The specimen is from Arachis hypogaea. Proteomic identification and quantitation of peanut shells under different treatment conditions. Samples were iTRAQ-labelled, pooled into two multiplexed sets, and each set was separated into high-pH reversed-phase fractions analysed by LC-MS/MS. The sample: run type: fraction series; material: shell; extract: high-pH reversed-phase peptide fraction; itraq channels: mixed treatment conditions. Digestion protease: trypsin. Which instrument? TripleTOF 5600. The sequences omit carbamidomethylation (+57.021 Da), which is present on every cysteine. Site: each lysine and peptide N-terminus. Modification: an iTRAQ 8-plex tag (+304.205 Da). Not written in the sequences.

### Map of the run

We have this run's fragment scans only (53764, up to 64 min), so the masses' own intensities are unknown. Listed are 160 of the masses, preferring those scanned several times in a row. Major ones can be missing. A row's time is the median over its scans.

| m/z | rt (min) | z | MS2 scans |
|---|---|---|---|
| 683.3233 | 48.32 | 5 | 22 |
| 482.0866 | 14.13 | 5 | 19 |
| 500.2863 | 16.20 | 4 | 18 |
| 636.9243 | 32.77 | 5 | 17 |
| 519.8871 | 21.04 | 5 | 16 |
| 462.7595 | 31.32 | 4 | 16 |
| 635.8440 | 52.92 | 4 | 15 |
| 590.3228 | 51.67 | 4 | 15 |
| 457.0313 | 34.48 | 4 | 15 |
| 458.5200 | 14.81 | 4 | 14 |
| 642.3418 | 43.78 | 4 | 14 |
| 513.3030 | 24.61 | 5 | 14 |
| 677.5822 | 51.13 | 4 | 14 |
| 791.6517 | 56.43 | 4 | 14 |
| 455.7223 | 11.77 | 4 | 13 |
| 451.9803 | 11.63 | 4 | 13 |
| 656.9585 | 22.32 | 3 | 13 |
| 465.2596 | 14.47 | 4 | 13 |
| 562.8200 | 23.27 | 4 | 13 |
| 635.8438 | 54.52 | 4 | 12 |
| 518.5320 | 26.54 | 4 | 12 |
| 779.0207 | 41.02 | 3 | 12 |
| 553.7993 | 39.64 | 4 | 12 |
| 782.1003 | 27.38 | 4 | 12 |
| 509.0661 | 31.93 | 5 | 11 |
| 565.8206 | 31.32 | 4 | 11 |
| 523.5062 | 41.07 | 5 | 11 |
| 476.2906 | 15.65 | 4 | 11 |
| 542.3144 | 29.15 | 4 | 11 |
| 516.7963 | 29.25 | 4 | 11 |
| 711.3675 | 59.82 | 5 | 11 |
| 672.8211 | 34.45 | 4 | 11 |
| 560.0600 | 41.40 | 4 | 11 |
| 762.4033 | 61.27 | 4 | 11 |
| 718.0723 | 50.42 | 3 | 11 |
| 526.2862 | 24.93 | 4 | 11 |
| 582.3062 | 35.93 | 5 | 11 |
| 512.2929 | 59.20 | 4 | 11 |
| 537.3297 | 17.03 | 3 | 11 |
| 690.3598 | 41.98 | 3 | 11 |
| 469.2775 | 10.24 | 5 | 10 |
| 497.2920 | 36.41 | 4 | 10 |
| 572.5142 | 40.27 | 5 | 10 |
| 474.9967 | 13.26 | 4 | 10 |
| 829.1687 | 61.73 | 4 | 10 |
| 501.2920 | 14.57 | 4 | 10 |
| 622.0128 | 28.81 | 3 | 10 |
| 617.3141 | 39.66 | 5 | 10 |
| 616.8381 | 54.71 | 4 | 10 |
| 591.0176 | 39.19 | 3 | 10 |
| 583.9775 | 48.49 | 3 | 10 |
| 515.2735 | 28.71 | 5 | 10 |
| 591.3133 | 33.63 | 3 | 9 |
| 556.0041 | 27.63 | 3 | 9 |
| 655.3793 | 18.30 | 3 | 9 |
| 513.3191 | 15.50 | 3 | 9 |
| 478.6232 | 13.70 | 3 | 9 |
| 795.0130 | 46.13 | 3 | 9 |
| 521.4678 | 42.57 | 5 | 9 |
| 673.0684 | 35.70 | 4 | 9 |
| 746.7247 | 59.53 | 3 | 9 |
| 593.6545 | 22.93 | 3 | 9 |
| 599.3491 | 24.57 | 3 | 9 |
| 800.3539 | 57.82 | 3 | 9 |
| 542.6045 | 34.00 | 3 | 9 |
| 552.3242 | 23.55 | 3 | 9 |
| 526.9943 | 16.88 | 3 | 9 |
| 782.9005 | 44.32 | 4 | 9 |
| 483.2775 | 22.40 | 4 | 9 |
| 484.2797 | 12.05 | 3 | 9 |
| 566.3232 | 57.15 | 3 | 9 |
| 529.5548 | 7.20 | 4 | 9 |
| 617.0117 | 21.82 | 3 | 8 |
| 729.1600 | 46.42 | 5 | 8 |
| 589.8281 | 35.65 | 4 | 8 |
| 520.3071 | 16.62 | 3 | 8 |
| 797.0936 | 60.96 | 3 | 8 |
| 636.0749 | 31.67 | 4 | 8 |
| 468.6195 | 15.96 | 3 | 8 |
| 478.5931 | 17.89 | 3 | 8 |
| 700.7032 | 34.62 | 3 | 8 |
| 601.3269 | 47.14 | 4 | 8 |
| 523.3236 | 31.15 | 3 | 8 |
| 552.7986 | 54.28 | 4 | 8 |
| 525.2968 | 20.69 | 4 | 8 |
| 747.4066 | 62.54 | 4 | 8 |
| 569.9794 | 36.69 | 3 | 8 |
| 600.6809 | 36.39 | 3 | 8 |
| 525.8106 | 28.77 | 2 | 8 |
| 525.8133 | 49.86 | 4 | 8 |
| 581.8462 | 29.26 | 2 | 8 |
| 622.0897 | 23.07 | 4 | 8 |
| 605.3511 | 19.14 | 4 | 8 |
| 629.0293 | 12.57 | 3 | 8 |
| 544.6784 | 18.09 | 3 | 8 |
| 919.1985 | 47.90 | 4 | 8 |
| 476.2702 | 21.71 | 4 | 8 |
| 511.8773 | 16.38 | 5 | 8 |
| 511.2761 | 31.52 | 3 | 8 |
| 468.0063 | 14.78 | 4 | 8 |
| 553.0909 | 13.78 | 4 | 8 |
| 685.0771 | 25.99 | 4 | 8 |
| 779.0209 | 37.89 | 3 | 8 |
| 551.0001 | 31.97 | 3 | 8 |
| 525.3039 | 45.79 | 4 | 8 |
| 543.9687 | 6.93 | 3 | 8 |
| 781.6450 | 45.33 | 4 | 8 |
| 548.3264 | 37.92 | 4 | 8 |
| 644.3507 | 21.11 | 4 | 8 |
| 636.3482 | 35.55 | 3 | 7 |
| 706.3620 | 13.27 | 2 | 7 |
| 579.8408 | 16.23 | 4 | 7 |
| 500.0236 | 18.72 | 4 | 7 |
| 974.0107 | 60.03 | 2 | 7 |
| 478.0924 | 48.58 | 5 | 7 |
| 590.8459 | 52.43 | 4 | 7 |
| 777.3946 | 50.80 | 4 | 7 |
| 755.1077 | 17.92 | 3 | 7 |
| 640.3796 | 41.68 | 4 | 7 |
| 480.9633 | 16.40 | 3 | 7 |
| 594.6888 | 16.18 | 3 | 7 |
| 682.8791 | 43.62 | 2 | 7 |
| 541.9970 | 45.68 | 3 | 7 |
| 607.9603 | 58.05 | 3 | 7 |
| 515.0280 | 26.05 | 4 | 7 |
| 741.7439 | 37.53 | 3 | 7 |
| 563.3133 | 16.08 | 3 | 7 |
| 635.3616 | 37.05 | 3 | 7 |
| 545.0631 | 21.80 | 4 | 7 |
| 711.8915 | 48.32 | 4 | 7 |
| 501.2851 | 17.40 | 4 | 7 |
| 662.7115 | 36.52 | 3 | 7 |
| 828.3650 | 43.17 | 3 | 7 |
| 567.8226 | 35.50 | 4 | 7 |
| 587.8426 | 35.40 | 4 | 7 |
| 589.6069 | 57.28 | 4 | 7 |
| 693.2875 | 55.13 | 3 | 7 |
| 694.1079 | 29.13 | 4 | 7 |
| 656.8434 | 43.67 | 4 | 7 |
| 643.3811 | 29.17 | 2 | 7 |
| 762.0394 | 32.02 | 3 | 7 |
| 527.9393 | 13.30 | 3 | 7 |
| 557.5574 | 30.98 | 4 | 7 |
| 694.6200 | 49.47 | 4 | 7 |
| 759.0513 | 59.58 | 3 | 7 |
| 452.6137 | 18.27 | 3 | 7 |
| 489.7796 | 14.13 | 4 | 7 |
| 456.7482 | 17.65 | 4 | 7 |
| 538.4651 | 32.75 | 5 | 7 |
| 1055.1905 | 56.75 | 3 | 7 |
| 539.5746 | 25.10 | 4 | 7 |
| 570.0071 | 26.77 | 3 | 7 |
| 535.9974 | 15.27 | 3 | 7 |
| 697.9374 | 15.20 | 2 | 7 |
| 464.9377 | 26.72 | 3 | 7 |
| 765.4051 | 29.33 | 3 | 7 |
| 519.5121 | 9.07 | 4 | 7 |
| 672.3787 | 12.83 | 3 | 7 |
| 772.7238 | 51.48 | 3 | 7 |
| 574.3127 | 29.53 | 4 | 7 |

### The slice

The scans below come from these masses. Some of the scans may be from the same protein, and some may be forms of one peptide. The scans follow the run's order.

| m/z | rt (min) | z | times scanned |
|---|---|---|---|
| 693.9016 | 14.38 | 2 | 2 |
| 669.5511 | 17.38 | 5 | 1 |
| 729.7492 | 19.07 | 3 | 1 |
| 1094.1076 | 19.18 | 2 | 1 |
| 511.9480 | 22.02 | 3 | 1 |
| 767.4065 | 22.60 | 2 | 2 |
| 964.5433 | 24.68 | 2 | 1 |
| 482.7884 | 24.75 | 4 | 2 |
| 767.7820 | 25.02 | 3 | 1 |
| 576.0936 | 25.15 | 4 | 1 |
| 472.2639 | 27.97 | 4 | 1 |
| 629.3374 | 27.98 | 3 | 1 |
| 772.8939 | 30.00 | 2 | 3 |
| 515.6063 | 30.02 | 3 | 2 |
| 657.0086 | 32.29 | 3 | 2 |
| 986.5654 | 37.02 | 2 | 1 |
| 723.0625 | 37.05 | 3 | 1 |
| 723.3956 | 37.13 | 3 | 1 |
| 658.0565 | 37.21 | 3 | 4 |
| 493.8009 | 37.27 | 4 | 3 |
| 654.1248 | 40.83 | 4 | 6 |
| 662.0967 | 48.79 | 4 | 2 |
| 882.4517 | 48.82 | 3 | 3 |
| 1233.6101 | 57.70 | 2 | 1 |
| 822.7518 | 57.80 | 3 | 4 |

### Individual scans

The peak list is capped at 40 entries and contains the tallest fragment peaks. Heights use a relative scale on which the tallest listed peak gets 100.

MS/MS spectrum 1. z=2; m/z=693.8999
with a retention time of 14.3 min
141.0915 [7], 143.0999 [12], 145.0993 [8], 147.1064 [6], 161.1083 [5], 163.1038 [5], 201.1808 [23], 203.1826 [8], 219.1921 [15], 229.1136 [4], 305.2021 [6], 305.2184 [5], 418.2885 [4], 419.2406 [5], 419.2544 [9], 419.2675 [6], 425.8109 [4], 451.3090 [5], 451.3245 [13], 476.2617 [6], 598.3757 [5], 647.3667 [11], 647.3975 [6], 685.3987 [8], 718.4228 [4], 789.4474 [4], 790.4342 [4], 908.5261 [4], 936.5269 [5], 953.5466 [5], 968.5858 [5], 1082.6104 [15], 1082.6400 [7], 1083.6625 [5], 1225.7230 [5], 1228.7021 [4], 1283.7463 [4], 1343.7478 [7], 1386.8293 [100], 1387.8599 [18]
Interpretation: NLDAAFK, 95%
Explained peaks:
| m/z | ion |
|---|---|
| 451.3245 | y1 |
| 598.3757 | y2 |
| 968.5858 | y6 |
| 419.2544 | b1 |
| 647.3667 | b3 |
| 718.4228 | b4 |
| 789.4474 | b5 |
| 936.5269 | b6 |
| 419.2406 | y5-H2O++ |
| 908.5261 | a6 |
| 685.3987 | p-NH3++ |
| 1386.8293 | p |

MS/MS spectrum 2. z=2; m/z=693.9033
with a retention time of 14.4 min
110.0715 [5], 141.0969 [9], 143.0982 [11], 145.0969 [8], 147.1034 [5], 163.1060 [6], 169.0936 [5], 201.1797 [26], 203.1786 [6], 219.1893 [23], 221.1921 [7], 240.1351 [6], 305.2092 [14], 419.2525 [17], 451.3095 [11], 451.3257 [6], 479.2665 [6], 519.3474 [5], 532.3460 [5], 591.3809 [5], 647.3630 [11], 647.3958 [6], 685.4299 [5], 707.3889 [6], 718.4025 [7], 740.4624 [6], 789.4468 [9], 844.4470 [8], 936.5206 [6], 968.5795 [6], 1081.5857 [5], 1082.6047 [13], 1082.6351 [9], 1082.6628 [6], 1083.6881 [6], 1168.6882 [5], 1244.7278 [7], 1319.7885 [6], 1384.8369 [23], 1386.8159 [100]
Same precursor as scan 1 and at about the same time. The peaks in common include that scan's b1, b3, b5, b6, y1 and y6.
Interpretation: NLDAAFK, 99%
Explained peaks:
| m/z | ion |
|---|---|
| 451.3257 | y1 |
| 740.4624 | y4 |
| 968.5795 | y6 |
| 419.2525 | b1 |
| 532.3460 | b2 |
| 647.3630 | b3 |
| 718.4025 | b4 |
| 789.4468 | b5 |
| 936.5206 | b6 |

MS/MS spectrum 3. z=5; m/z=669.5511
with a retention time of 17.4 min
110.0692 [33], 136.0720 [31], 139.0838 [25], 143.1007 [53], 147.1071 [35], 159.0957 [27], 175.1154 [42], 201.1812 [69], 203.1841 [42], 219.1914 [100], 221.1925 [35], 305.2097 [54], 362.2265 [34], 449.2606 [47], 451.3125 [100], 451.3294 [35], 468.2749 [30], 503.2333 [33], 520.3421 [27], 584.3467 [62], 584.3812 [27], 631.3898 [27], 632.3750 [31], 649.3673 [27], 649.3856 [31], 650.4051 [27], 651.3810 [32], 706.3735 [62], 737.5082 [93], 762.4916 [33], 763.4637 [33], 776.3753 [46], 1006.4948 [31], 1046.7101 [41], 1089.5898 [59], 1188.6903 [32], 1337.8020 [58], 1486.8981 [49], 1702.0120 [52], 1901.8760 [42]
Interpretation: KPVLPEVDAHAASGGATEPSDGGFQAAR, 60%; else none of these, 40%
Explained peaks:
| m/z | ion |
|---|---|
| 175.1154 | y1 |
| 503.2333 | y10++ |
| 737.5082 | b1 |
| 1046.7101 | b4 |
| 1486.8981 | b8 |
| 110.0692 | imm(H) |
| 305.2097 | whole tag |

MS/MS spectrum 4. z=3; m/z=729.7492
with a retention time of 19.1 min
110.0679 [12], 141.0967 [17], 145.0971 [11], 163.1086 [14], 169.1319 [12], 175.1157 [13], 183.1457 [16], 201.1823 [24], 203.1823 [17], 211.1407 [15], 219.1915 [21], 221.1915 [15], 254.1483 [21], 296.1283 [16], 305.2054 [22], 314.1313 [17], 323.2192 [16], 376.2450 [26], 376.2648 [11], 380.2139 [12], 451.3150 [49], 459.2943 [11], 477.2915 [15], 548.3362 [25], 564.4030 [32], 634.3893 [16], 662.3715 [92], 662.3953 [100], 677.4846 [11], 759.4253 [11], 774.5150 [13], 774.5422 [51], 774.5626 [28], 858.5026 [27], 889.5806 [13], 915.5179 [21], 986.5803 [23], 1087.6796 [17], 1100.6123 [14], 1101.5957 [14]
Interpretation: ATANPVGANPTDPILK, 99%
Explained peaks:
| m/z | ion |
|---|---|
| 451.3150 | y1 |
| 564.4030 | y2 |
| 677.4846 | y3 |
| 774.5422 | y4 |
| 889.5806 | y5 |
| 1087.6796 | y7 |
| 376.2450 | b1 |
| 477.2915 | b2 |
| 548.3362 | b3 |
| 662.3715 | b4 |
| 759.4253 | b5 |
| 858.5026 | b6 |
| 915.5179 | b7 |
| 1100.6123 | b9 |
| 459.2943 | b2-H2O |
| 254.1483 | int. PVG |

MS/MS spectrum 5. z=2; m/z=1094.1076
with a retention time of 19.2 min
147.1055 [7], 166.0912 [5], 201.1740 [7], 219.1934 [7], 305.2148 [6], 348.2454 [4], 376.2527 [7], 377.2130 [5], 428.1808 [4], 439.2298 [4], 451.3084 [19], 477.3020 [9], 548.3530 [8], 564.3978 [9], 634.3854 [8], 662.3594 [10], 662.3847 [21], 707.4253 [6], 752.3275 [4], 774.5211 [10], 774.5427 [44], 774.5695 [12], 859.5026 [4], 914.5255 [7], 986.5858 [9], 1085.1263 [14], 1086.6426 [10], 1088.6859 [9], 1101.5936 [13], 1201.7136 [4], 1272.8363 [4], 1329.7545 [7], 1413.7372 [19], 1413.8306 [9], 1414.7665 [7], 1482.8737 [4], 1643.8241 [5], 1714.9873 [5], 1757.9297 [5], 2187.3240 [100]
Same neutral mass as scan 4, in a different charge state and at about the same time. The peaks in common include that scan's b1, b2, b4, y2 and y4.
Interpretation: ATANPVGANPTDPILK, 90%
Explained peaks:
| m/z | ion |
|---|---|
| 564.3978 | y2 |
| 774.5427 | y4 |
| 1201.7136 | y8 |
| 1329.7545 | y10 |
| 376.2527 | b1 |
| 477.3020 | b2 |
| 662.3847 | b4 |
| 1413.7372 | b12 |
| 634.3854 | a4 |
| 1085.1263 | p-H2O++ |
| 428.1808 | int. NPTD |
| 439.2298 | int. PVGAN |
| 305.2148 | whole tag |

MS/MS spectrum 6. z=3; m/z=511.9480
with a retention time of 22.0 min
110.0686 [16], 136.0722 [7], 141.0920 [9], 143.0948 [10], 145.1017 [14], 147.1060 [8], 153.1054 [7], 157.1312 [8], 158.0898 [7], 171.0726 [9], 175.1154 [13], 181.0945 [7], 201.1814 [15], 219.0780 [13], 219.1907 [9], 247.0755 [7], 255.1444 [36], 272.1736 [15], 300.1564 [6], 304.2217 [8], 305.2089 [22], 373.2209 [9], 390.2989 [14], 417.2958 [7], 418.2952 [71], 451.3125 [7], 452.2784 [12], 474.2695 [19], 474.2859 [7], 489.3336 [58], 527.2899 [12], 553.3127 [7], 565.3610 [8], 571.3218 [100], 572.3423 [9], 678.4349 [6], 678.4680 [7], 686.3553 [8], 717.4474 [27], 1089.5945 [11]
Interpretation: IAIDMDPTTPR, 99%
Explained peaks:
| m/z | ion |
|---|---|
| 272.1736 | y2 |
| 373.2209 | y3 |
| 474.2695 | y4 |
| 571.3218 | y5 |
| 686.3553 | y6 |
| 418.2952 | b1 |
| 489.3336 | b2 |
| 717.4474 | b4 |
| 158.0898 | y1-NH3 |
| 255.1444 | y2-NH3 |
| 553.3127 | y5-H2O |
| 390.2989 | a1 |
| 247.0755 | int. DM |
| 300.1564 | int. AID |

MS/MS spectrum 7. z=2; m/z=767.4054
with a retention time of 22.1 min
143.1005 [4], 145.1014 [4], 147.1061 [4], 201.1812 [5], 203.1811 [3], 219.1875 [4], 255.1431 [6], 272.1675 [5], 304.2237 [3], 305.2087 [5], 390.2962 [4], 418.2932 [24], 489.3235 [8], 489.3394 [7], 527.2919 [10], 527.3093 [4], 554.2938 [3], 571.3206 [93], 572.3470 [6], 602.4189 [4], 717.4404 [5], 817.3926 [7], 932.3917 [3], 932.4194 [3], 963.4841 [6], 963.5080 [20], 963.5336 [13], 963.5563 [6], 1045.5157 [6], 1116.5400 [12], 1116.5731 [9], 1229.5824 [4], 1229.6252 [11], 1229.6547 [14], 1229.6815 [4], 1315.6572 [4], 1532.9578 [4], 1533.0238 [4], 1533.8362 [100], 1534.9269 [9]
The same neutral mass as scan 6, in a different charge state and at about the same time. Recurring here: scan 6's b1, b2, b4, y2 and y5.
Interpretation: IAIDMDPTTPR, 99%
Explained peaks:
| m/z | ion |
|---|---|
| 272.1675 | y2 |
| 571.3206 | y5 |
| 817.3926 | y7 |
| 932.4194 | y8 |
| 1045.5157 | y9 |
| 1116.5400 | y10 |
| 418.2932 | b1 |
| 489.3394 | b2 |
| 602.4189 | b3 |
| 717.4404 | b4 |
| 963.5080 | b6 |
| 255.1431 | y2-NH3 |
| 554.2938 | y5-NH3 |
| 390.2962 | a1 |
| 1533.8362 | p |

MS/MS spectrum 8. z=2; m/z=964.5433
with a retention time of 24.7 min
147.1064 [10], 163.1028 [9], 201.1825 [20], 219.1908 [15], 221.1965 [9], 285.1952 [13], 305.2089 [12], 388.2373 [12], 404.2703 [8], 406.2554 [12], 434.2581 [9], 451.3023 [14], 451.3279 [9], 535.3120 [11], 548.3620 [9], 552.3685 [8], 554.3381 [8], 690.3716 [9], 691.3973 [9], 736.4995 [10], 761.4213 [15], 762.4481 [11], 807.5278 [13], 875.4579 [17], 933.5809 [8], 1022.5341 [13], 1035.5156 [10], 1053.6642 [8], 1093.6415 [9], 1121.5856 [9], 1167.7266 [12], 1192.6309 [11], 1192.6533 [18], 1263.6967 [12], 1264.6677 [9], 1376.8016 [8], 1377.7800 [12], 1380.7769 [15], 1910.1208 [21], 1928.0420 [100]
Interpretation: TFHANFVAAITK, 99%
Explained peaks:
| m/z | ion |
|---|---|
| 552.3685 | y2 |
| 736.4995 | y4 |
| 807.5278 | y5 |
| 1053.6642 | y7 |
| 1167.7266 | y8 |
| 406.2554 | b1 |
| 761.4213 | b4 |
| 875.4579 | b5 |
| 1022.5341 | b6 |
| 1121.5856 | b7 |
| 1192.6309 | b8 |
| 1263.6967 | b9 |
| 535.3120 | b2-H2O |

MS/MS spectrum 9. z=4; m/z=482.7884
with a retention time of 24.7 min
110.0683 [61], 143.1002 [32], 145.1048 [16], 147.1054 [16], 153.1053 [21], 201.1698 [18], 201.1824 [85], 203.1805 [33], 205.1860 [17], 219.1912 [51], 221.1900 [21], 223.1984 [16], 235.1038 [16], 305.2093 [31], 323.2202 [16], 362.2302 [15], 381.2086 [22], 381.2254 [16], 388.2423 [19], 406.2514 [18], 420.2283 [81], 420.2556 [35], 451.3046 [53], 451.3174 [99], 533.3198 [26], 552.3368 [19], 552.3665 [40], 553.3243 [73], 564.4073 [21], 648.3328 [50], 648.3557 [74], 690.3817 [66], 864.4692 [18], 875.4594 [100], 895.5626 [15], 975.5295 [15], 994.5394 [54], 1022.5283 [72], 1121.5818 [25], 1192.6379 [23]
The same neutral mass as scan 8, at another charge and at about the same time. Shared peaks include that scan's b1, b5, b6, b7, b8 and y2.
Interpretation: TFHANFVAAITK, 99%
Explained peaks:
| m/z | ion |
|---|---|
| 451.3174 | y1 |
| 552.3665 | y2 |
| 406.2514 | b1 |
| 553.3243 | b2 |
| 690.3817 | b3 |
| 381.2086 | b4++ |
| 875.4594 | b5 |
| 1022.5283 | b6 |
| 1121.5818 | b7 |
| 1192.6379 | b8 |
| 994.5394 | a6 |
| 110.0683 | imm(H) |
| 305.2093 | whole tag |

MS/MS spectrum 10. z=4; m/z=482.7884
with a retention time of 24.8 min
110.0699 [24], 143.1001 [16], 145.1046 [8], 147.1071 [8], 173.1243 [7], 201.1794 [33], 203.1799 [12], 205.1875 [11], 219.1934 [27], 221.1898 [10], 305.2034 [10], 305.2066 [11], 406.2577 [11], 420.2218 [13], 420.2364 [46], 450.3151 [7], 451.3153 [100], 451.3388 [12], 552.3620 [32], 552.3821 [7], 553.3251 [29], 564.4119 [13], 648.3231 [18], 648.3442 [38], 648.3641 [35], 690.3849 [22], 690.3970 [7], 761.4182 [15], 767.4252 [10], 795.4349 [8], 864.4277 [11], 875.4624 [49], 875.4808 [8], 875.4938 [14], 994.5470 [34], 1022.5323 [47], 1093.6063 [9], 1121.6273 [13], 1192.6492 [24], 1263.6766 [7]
The same precursor as scan 9 and at about the same time. The peaks in common include that scan's b1, b2, b3, b5, b6, y1 and y2.
Interpretation: TFHANFVAAITK, 99%
Explained peaks:
| m/z | ion |
|---|---|
| 451.3153 | y1 |
| 552.3620 | y2 |
| 406.2577 | b1 |
| 553.3251 | b2 |
| 690.3849 | b3 |
| 761.4182 | b4 |
| 875.4624 | b5 |
| 1022.5323 | b6 |
| 1263.6766 | b9 |
| 110.0699 | imm(H) |

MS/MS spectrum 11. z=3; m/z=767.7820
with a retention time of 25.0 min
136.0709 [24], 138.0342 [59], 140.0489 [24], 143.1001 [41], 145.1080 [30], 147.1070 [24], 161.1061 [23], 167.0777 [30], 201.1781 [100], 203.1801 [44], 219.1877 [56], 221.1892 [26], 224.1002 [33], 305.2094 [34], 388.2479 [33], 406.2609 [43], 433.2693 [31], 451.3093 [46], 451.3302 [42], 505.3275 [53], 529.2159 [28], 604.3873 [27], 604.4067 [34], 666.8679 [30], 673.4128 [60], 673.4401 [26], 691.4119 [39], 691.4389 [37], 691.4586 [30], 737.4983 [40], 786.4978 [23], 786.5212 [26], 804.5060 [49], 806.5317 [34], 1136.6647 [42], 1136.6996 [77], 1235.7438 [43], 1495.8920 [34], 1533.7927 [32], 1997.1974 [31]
Interpretation: TLTAYPTLLSRSLEK, 75%; else none of these, 25%
Explained peaks:
| m/z | ion |
|---|---|
| 451.3093 | y1 |
| 1136.6996 | y7 |
| 406.2609 | b1 |
| 691.4389 | b4 |
| 673.4128 | b4-H2O |

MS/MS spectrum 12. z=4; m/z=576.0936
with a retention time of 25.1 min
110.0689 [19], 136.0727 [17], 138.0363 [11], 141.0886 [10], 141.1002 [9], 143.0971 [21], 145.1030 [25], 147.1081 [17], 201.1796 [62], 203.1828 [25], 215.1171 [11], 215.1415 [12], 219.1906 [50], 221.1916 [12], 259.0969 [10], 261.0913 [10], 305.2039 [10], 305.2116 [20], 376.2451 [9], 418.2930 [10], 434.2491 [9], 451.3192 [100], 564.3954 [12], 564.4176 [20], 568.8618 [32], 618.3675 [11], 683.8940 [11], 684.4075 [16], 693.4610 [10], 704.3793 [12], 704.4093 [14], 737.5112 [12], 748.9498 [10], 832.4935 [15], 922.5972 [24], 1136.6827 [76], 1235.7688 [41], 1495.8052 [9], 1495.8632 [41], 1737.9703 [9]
Interpretation: KGQVDVMELELK, 99%
Explained peaks:
| m/z | ion |
|---|---|
| 451.3192 | y1 |
| 564.3954 | y2 |
| 737.5112 | b1 |
| 922.5972 | b3 |
| 1136.6827 | b5 |
| 1235.7688 | b6 |
| 683.8940 | b7++ |
| 1495.8632 | b8 |
| 1737.9703 | b10 |
| 305.2116 | whole tag |

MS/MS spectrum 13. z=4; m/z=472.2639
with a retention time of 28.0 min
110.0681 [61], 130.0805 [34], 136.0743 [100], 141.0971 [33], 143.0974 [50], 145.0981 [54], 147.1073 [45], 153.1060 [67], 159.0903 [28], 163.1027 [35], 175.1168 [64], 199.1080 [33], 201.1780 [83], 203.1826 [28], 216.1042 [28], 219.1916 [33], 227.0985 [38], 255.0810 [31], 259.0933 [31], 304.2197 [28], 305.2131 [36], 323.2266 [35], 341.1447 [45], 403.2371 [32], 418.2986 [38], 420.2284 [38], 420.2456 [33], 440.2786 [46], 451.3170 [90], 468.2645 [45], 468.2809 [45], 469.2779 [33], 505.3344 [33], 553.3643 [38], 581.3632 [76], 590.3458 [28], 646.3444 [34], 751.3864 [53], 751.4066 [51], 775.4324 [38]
Interpretation: LGDQGHFVDPLIDR, 90%
Explained peaks:
| m/z | ion |
|---|---|
| 175.1168 | y1 |
| 403.2371 | y3 |
| 418.2986 | b1 |
| 590.3458 | b3 |
| 775.4324 | b5 |
| 305.2131 | whole tag |

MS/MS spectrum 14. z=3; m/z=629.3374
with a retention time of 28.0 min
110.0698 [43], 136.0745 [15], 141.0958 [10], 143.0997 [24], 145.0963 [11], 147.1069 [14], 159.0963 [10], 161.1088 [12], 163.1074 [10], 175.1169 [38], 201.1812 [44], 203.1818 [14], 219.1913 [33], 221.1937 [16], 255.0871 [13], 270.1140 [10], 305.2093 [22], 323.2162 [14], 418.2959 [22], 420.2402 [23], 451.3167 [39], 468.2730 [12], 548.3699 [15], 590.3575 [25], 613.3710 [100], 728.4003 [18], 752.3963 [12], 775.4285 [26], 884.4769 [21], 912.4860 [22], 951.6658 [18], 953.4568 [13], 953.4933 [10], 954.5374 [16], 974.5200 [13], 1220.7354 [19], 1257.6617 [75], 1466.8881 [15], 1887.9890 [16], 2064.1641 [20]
The same neutral mass as scan 13, at another charge and at about the same time. Shared peaks include that scan's b1, b5 and y1.
Interpretation: LGDQGHFVDPLIDR, 90%
Explained peaks:
| m/z | ion |
|---|---|
| 175.1169 | y1 |
| 613.3710 | y5 |
| 728.4003 | y6 |
| 974.5200 | y8 |
| 418.2959 | b1 |
| 775.4285 | b5 |
| 912.4860 | b6 |
| 110.0698 | imm(H) |

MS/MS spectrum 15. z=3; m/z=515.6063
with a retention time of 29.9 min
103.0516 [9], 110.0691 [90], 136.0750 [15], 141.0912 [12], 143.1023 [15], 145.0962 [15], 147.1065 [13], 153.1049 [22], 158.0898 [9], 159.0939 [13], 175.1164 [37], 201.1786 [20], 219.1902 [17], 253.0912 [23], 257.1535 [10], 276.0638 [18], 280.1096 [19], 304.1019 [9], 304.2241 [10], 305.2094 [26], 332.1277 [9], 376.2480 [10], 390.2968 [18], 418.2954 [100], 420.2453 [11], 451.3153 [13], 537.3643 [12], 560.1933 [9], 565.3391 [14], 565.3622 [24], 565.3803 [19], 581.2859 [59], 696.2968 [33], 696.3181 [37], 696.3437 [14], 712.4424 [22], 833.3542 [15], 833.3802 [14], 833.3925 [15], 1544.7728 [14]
Interpretation: LFFHDCFVR, 99%
Explained peaks:
| m/z | ion |
|---|---|
| 175.1164 | y1 |
| 581.2859 | y4 |
| 696.3181 | y5 |
| 833.3802 | y6 |
| 418.2954 | b1 |
| 565.3622 | b2 |
| 712.4424 | b3 |
| 158.0898 | y1-NH3 |
| 390.2968 | a1 |
| 537.3643 | a2 |
| 253.0912 | int. HD |
| 276.0638 | int. DC |
| 560.1933 | int. FHDC |
| 110.0691 | imm(H) |

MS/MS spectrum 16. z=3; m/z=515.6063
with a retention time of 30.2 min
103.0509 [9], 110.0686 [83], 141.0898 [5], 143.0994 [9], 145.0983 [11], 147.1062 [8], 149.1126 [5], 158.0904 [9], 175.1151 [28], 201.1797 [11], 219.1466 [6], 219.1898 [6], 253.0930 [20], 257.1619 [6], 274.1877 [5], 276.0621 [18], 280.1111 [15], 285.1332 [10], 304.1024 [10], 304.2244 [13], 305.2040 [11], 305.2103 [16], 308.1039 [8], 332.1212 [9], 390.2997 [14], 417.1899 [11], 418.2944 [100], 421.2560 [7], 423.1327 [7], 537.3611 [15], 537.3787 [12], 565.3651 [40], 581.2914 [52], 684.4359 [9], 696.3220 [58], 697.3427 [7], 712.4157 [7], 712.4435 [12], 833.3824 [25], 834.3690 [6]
Same precursor as scan 15 and at about the same time. Shared peaks include that scan's b1, b2, b3, y4, y5 and y6.
Interpretation: LFFHDCFVR, 99%
Explained peaks:
| m/z | ion |
|---|---|
| 274.1877 | y2 |
| 421.2560 | y3 |
| 581.2914 | y4 |
| 696.3220 | y5 |
| 833.3824 | y6 |
| 417.1899 | y6++ |
| 418.2944 | b1 |
| 565.3651 | b2 |
| 712.4435 | b3 |
| 158.0904 | y1-NH3 |
| 257.1619 | y2-NH3 |
| 390.2997 | a1 |
| 537.3787 | a2 |
| 684.4359 | a3 |
| 253.0930 | int. HD |
| 280.1111 | int. CF-CO |
| 285.1332 | int. FH |
| 308.1039 | int. CF |
| 423.1327 | int. DCF |
| 110.0686 | imm(H) |
| 305.2103 | whole tag |

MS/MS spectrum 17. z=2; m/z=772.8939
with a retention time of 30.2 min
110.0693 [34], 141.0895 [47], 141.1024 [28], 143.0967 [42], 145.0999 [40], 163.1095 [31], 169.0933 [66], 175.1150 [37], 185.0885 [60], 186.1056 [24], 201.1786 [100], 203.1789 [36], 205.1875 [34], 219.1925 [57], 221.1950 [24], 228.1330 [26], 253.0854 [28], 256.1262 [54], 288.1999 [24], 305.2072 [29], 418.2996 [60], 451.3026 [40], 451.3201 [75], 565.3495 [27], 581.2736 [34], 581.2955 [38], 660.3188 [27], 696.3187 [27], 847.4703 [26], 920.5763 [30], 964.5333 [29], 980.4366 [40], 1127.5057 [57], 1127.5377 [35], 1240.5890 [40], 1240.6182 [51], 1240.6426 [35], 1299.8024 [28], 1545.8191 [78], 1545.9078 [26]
Same neutral mass as scan 15, at another charge and at about the same time. Recurring here: that scan's b1, y4 and y5.
Interpretation: LFFHDCFVR, 98%
Explained peaks:
| m/z | ion |
|---|---|
| 581.2955 | y4 |
| 696.3187 | y5 |
| 980.4366 | y7 |
| 1127.5057 | y8 |
| 418.2996 | b1 |
| 964.5333 | b5 |
| 110.0693 | imm(H) |

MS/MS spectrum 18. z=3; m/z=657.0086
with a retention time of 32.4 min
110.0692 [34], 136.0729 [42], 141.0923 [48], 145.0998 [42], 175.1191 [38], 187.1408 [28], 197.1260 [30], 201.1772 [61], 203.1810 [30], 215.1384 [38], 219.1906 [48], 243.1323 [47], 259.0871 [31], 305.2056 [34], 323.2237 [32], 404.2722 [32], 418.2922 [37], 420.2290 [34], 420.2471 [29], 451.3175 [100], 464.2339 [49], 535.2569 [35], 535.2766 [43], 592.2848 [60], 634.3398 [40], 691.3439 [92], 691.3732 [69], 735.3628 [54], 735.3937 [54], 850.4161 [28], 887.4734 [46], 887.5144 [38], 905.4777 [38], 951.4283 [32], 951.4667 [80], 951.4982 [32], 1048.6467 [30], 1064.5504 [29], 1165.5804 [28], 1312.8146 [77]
Interpretation: DN[Deamidated]GVITITDTGIGMTR, 99%
Explained peaks:
| m/z | ion |
|---|---|
| 175.1191 | y1 |
| 464.2339 | y4 |
| 634.3398 | y6 |
| 735.3937 | y7 |
| 850.4161 | y8 |
| 951.4667 | y9 |
| 1064.5504 | y10 |
| 1165.5804 | y11 |
| 420.2471 | b1 |
| 535.2569 | b2 |
| 592.2848 | b3 |
| 691.3439 | b4 |
| 905.4777 | b6 |
| 887.4734 | b6-H2O |

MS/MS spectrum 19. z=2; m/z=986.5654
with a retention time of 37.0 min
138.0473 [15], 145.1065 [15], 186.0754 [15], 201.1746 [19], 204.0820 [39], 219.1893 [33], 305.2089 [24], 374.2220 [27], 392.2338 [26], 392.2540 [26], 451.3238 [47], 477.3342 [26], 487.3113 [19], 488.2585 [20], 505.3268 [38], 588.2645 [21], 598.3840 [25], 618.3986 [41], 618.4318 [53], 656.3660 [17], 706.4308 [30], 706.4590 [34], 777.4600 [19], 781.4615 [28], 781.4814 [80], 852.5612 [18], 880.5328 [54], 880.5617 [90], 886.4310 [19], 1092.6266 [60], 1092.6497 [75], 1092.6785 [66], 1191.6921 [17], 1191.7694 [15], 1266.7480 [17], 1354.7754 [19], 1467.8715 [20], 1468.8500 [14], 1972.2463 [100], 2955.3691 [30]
Interpretation: SILYVPAFAPTGK, 99%
Explained peaks:
| m/z | ion |
|---|---|
| 451.3238 | y1 |
| 706.4308 | y4 |
| 1092.6266 | y8 |
| 1191.6921 | y9 |
| 1354.7754 | y10 |
| 1467.8715 | y11 |
| 505.3268 | b2 |
| 781.4814 | b4 |
| 880.5328 | b5 |
| 1266.7480 | b9 |
| 487.3113 | b2-H2O |
| 477.3342 | a2 |

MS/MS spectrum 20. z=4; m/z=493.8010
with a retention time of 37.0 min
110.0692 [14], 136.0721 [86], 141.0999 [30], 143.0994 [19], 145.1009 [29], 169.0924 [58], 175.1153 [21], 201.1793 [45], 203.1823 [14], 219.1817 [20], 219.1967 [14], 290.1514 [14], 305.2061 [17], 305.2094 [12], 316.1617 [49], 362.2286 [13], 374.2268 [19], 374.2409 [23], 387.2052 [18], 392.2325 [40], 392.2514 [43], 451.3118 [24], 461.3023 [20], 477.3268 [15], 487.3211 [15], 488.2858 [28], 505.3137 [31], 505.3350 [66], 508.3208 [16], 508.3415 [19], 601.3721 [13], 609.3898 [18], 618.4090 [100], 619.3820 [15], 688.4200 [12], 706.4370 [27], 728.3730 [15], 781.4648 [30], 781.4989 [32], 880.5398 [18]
Same neutral mass as scan 19, at another charge and at about the same time. Shared peaks include that scan's b2, b4, b5, y1 and y4.
Interpretation: SILYVPAFAPTGK, 99%
Explained peaks:
| m/z | ion |
|---|---|
| 451.3118 | y1 |
| 508.3415 | y2 |
| 609.3898 | y3 |
| 706.4370 | y4 |
| 392.2514 | b1 |
| 505.3350 | b2 |
| 618.4090 | b3 |
| 781.4648 | b4 |
| 880.5398 | b5 |
| 688.4200 | y4-H2O |
| 487.3211 | b2-H2O |
| 477.3268 | a2 |
| 290.1514 | int. AFA |
| 316.1617 | int. PAF |
| 305.2094 | whole tag |

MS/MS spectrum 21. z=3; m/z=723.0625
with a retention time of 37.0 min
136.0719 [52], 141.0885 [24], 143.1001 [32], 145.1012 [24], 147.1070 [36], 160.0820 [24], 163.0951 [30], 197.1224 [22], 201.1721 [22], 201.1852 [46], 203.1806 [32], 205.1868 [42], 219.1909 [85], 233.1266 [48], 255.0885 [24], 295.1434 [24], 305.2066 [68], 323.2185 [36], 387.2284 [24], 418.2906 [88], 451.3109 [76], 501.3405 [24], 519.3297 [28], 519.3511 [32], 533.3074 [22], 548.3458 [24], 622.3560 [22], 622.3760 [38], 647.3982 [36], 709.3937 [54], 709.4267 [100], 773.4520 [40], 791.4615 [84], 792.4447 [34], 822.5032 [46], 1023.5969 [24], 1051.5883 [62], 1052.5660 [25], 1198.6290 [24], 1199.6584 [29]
Interpretation: LTQSGPYFFISGNK, 99%
Explained peaks:
| m/z | ion |
|---|---|
| 451.3109 | y1 |
| 622.3760 | y3 |
| 709.4267 | y4 |
| 822.5032 | y5 |
| 418.2906 | b1 |
| 519.3511 | b2 |
| 647.3982 | b3 |
| 791.4615 | b5 |
| 1051.5883 | b7 |
| 1198.6290 | b8 |
| 501.3405 | b2-H2O |
| 773.4520 | b5-H2O |
| 295.1434 | int. FF |

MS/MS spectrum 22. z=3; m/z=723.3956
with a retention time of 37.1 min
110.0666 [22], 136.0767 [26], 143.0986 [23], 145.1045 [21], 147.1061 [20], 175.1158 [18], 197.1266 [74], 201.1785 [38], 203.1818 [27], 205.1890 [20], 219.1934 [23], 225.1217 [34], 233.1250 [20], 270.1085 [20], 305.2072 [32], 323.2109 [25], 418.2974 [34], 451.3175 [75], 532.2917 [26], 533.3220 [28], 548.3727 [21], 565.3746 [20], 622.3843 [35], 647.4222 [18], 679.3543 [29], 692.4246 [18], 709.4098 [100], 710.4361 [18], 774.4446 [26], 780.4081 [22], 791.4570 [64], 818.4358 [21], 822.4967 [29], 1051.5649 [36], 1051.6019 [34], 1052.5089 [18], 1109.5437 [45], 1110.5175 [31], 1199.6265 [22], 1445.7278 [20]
Interpretation: LTQSGPYFFISGNK as its M+1 isotope, 99%
Explained peaks:
| m/z | ion |
|---|---|
| 451.3175 | y1 |
| 622.3843 | y3 |
| 709.4098 | y4 |
| 822.4967 | y5 |
| 418.2974 | b1 |
| 791.4570 | b5 |
| 1051.5649 | b7 |
| 774.4446 | b5-NH3 |
| 136.0767 | imm(Y) |

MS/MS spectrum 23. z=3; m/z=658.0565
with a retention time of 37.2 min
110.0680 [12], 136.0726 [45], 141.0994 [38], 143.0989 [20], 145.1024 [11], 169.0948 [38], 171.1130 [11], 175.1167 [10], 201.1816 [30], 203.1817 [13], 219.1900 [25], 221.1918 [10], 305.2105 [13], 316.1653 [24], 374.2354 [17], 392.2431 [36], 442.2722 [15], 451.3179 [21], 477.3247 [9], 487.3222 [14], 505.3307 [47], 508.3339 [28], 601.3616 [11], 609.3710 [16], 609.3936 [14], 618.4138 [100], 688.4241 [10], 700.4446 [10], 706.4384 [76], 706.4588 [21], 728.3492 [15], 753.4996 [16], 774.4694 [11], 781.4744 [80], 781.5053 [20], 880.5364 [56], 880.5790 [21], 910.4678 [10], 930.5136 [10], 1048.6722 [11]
Same neutral mass as scan 20, at another charge and at about the same time. Recurring here: that scan's b2, b3, b4, b5, y1, y2, y3 and y4.
Interpretation: SILYVPAFAPTGK, 99%
Explained peaks:
| m/z | ion |
|---|---|
| 451.3179 | y1 |
| 508.3339 | y2 |
| 609.3936 | y3 |
| 706.4384 | y4 |
| 392.2431 | b1 |
| 505.3307 | b2 |
| 618.4138 | b3 |
| 781.4744 | b4 |
| 880.5364 | b5 |
| 688.4241 | y4-H2O |
| 487.3222 | b2-H2O |
| 477.3247 | a2 |
| 169.0948 | int. PA |
| 316.1653 | int. PAF |
| 305.2105 | whole tag |

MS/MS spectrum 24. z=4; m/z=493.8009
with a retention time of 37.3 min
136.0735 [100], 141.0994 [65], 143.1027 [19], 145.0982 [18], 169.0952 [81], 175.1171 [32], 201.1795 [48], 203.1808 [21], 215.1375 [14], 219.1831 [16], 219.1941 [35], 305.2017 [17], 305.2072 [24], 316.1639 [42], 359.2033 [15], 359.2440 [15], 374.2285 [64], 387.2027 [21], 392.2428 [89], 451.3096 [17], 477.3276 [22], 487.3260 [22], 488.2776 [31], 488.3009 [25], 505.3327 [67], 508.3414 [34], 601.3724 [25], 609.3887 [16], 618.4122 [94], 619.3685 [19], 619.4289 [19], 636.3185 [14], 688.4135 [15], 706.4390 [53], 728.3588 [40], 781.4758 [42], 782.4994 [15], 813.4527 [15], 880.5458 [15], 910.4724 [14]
Same precursor as scan 20 and at about the same time. Recurring here: scan 20's b1, b2, b3, b4, b5, y2, y3 and y4.
Interpretation: SILYVPAFAPTGK, 99%
Explained peaks:
| m/z | ion |
|---|---|
| 508.3414 | y2 |
| 609.3887 | y3 |
| 305.2017 | y3++ |
| 706.4390 | y4 |
| 392.2428 | b1 |
| 505.3327 | b2 |
| 618.4122 | b3 |
| 781.4758 | b4 |
| 880.5458 | b5 |
| 487.3260 | b2-H2O |
| 477.3276 | a2 |
| 316.1639 | int. PAF |
| 387.2027 | int. PAFA |
| 136.0735 | imm(Y) |

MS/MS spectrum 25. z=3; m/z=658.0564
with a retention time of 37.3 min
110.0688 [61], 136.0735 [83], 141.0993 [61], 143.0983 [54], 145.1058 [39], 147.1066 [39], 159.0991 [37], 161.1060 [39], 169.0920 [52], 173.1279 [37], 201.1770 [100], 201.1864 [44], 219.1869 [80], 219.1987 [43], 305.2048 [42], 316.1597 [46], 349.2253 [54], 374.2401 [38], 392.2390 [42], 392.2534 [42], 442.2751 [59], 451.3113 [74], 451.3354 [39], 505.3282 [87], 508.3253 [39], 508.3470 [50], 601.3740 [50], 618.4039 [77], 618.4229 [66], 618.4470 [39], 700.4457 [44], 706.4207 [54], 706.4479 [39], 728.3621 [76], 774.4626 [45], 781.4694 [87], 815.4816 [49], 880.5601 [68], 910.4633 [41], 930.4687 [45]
Same precursor as scan 23 and at about the same time. Recurring here: scan 23's b1, b2, b3, b4, y1, y2 and y4.
Interpretation: SILYVPAFAPTGK, 99%
Explained peaks:
| m/z | ion |
|---|---|
| 451.3113 | y1 |
| 508.3470 | y2 |
| 706.4479 | y4 |
| 392.2390 | b1 |
| 505.3282 | b2 |
| 618.4039 | b3 |
| 781.4694 | b4 |
| 880.5601 | b5 |
| 136.0735 | imm(Y) |

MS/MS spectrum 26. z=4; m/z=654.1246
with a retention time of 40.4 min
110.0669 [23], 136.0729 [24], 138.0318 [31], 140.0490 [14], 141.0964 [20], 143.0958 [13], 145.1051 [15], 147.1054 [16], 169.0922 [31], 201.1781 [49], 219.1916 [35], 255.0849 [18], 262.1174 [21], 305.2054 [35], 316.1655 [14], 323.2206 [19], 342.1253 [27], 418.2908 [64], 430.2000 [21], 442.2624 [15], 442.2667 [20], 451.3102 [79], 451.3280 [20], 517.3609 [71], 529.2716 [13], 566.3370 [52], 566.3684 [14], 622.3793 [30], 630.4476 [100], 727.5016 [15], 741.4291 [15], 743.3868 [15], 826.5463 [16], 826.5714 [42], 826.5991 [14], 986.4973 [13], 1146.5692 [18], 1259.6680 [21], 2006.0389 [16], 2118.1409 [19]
Interpretation: unidentified

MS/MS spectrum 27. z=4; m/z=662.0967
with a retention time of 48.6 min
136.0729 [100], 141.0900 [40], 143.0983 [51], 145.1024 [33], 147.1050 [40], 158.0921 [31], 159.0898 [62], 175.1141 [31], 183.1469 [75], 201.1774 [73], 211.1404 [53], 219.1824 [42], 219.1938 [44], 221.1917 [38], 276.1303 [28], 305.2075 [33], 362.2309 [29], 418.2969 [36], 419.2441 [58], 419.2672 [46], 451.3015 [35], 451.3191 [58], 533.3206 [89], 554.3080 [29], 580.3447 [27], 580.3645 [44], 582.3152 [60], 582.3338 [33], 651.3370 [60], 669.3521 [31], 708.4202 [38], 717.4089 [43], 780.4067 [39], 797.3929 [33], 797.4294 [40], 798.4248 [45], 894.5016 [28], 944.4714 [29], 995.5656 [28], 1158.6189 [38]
Interpretation: NYSQFVSFPIYTWQEK, 99%
Explained peaks:
| m/z | ion |
|---|---|
| 451.3191 | y1 |
| 580.3645 | y2 |
| 708.4202 | y3 |
| 894.5016 | y4 |
| 995.5656 | y5 |
| 1158.6189 | y6 |
| 582.3152 | b2 |
| 669.3521 | b3 |
| 944.4714 | b5 |
| 651.3370 | b3-H2O |
| 136.0729 | imm(Y) |
| 159.0898 | imm(W) |

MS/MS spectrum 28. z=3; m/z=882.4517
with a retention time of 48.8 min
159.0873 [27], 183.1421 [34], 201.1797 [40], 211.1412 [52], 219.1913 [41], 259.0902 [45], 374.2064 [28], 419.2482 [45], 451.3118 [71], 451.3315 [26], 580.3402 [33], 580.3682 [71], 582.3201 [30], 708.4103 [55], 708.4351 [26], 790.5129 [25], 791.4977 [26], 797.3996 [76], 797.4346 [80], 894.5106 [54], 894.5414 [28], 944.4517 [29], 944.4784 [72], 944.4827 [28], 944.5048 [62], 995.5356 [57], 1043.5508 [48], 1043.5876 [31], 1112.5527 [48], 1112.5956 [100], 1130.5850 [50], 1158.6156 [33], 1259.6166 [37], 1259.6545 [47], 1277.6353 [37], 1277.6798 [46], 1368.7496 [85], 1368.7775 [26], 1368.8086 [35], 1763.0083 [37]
Same neutral mass as scan 27, in a different charge state and at about the same time. Shared peaks include scan 27's b2, b5, y1, y2, y3, y4 and y6.
Interpretation: NYSQFVSFPIYTWQEK, 99%
Explained peaks:
| m/z | ion |
|---|---|
| 451.3118 | y1 |
| 580.3682 | y2 |
| 708.4103 | y3 |
| 894.5106 | y4 |
| 995.5356 | y5 |
| 1158.6156 | y6 |
| 1368.7496 | y8 |
| 419.2482 | b1 |
| 582.3201 | b2 |
| 797.3996 | b4 |
| 944.4784 | b5 |
| 1043.5508 | b6 |
| 1130.5850 | b7 |
| 1277.6353 | b8 |
| 1112.5527 | b7-H2O |
| 1259.6545 | b8-H2O |
| 374.2064 | int. PIY |

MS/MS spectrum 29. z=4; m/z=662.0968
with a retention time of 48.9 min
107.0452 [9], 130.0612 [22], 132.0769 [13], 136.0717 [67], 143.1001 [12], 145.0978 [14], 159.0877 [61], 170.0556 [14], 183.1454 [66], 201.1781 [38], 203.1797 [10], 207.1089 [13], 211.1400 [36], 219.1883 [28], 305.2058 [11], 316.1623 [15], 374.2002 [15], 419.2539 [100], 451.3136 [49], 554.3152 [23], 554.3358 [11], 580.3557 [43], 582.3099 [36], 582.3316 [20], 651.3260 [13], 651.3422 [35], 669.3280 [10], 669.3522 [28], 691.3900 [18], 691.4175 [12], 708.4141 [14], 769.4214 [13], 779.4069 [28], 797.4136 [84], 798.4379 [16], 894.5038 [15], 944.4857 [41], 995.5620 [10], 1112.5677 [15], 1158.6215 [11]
The same precursor as scan 27 and at about the same time. Recurring here: scan 27's b3, b5, y1, y2, y3, y4, y5 and y6.
Interpretation: NYSQFVSFPIYTWQEK, 99%
Explained peaks:
| m/z | ion |
|---|---|
| 451.3136 | y1 |
| 580.3557 | y2 |
| 708.4141 | y3 |
| 894.5038 | y4 |
| 995.5620 | y5 |
| 1158.6215 | y6 |
| 419.2539 | b1 |
| 582.3099 | b2 |
| 669.3522 | b3 |
| 797.4136 | b4 |
| 944.4857 | b5 |
| 691.3900 | y3-NH3 |
| 651.3422 | b3-H2O |
| 779.4069 | b4-H2O |
| 1112.5677 | b7-H2O |
| 554.3152 | a2 |
| 769.4214 | a4 |

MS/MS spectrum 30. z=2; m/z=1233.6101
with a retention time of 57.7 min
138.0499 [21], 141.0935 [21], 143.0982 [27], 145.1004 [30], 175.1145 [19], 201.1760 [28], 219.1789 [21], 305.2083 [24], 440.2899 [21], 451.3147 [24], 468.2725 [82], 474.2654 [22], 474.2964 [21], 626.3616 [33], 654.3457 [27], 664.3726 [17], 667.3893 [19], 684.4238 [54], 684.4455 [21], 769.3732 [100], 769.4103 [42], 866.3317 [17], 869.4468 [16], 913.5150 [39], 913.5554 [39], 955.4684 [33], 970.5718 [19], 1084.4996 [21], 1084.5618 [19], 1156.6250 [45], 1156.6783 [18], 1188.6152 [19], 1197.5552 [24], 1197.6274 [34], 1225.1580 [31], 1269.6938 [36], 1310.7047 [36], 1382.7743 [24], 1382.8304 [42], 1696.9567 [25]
Interpretation: YWDWELINETQPIWLR, 99%
Explained peaks:
| m/z | ion |
|---|---|
| 684.4238 | y5 |
| 913.5150 | y7 |
| 1156.6250 | y9 |
| 1269.6938 | y10 |
| 1382.7743 | y11 |
| 468.2725 | b1 |
| 654.3457 | b2 |
| 769.3732 | b3 |
| 955.4684 | b4 |
| 1084.4996 | b5 |
| 667.3893 | y5-NH3 |
| 626.3616 | a2 |

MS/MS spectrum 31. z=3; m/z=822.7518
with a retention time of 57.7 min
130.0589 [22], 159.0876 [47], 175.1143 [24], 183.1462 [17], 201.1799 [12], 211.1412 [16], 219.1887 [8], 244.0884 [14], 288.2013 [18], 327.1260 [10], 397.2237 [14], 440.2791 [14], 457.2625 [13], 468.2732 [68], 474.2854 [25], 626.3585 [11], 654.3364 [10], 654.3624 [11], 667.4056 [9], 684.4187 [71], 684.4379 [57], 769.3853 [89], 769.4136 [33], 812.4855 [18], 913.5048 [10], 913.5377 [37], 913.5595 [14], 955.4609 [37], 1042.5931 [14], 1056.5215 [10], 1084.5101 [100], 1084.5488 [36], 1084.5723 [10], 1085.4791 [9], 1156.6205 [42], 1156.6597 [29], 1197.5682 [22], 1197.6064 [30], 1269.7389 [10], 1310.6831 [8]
Same neutral mass as scan 30, in a different charge state and at about the same time. Shared peaks include scan 30's b1, b3, b4, b5, y5 and y9.
Interpretation: YWDWELINETQPIWLR, 99%
Explained peaks:
| m/z | ion |
|---|---|
| 288.2013 | y2 |
| 474.2854 | y3 |
| 684.4187 | y5 |
| 812.4855 | y6 |
| 913.5377 | y7 |
| 457.2625 | y7++ |
| 1042.5931 | y8 |
| 1156.6205 | y9 |
| 468.2732 | b1 |
| 654.3624 | b2 |
| 769.3853 | b3 |
| 955.4609 | b4 |
| 1084.5101 | b5 |
| 1197.6064 | b6 |
| 1310.6831 | b7 |
| 667.4056 | y5-NH3 |
| 440.2791 | a1 |
| 626.3585 | a2 |
| 1056.5215 | a5 |
| 397.2237 | int. PIW |

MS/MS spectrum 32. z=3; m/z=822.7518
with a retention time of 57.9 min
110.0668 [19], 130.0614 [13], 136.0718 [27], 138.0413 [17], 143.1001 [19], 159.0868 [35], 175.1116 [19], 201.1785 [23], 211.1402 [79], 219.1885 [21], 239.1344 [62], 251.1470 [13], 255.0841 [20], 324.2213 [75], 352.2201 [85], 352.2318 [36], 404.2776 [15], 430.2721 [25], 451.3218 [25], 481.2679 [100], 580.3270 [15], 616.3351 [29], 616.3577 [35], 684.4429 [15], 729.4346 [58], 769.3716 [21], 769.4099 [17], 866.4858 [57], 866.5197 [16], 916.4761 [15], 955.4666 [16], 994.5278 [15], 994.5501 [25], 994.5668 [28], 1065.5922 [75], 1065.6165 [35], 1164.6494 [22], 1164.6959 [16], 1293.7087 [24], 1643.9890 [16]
Interpretation: YWDWELINETQPIWLR, 60%; else none of these, 40%
Explained peaks:
| m/z | ion |
|---|---|
| 769.3716 | b3 |
| 955.4666 | b4 |

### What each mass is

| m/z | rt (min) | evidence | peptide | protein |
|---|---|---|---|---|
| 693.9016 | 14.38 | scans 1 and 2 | NLDAAFK | Uncharacterized protein (A0A445C2U4) |
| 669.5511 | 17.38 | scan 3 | KPVLPEVDAHAASGGATEPSDGGFQAAR (uncertain) | GYF domain-containing protein (A0A444YSH4), if the peptide is right |
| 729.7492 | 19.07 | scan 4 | ATANPVGANPTDPILK | GYF domain-containing protein (A0A444YSH4) |
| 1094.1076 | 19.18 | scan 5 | ATANPVGANPTDPILK | GYF domain-containing protein (A0A444YSH4) |
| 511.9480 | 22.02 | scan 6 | IAIDMDPTTPR | Peroxidase (A0A444ZAI4) |
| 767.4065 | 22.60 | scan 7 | IAIDMDPTTPR | Peroxidase (A0A444ZAI4) |
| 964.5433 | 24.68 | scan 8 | TFHANFVAAITK | Peroxidase (A0A444ZAI4) |
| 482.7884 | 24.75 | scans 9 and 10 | TFHANFVAAITK | Peroxidase (A0A444ZAI4) |
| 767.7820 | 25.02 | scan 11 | TLTAYPTLLSRSLEK (uncertain) | - |
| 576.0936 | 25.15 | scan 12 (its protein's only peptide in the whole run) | KGQVDVMELELK | GOLD domain-containing protein (A0A444ZUE8) (rests on one peptide) |
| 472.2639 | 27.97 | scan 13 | LGDQGHFVDPLIDR | GYF domain-containing protein (A0A444YSH4) |
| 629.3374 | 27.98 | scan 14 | LGDQGHFVDPLIDR | GYF domain-containing protein (A0A444YSH4) |
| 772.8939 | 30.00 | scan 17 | LFFHDCFVR | Peroxidase (A0A444ZAI4) |
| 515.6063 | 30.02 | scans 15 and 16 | LFFHDCFVR | Peroxidase (A0A444ZAI4) |
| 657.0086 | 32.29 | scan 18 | DN[Deamidated]GVITITDTGIGMTR | Uncharacterized protein (A0A445C2U4) |
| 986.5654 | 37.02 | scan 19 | SILYVPAFAPTGK | Uncharacterized protein (A0A445C2U4) |
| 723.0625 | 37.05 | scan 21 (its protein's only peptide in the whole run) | LTQSGPYFFISGNK | Phytocyanin domain-containing protein (A0A445DZD0) (rests on one peptide) |
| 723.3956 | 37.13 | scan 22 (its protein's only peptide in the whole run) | LTQSGPYFFISGNK as its M+1 isotope | Phytocyanin domain-containing protein (A0A445DZD0) (rests on one peptide) |
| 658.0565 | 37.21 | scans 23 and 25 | SILYVPAFAPTGK | Uncharacterized protein (A0A445C2U4) |
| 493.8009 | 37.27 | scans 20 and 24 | SILYVPAFAPTGK | Uncharacterized protein (A0A445C2U4) |
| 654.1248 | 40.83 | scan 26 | no label | - |
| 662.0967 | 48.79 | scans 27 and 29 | NYSQFVSFPIYTWQEK | Uncharacterized protein (A0A445C2U4) |
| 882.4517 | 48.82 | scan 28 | NYSQFVSFPIYTWQEK | Uncharacterized protein (A0A445C2U4) |
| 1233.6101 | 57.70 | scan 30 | YWDWELINETQPIWLR | Uncharacterized protein (A0A445C2U4) |
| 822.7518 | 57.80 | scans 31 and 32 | YWDWELINETQPIWLR | Uncharacterized protein (A0A445C2U4) |

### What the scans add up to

- Scans 1, 2, 18, 19, 20, 23, 24, 25, 27, 28, 29, 30 and 31: 5 peptides of Uncharacterized protein (Ahy_A07g031073, A0A445C2U4). These scans cover residues 153-168, 285-300, 337-352, 392-404 and 700-706 of its 789 residues. Scan 32 may belong here too.
- Scans 4, 5, 13 and 14: 2 peptides of GYF domain-containing protein (Ahy_B06g084684, A0A444YSH4). These scans cover residues 67-82 and 750-763 of its 1600 residues. Scan 3 may belong here too.
- Scans 6, 7, 8, 9, 10, 15, 16 and 17: 3 peptides of Peroxidase (Ahy_B05g079661, A0A444ZAI4). These scans cover residues 62-70, 242-252 and 294-305 of its 326 residues.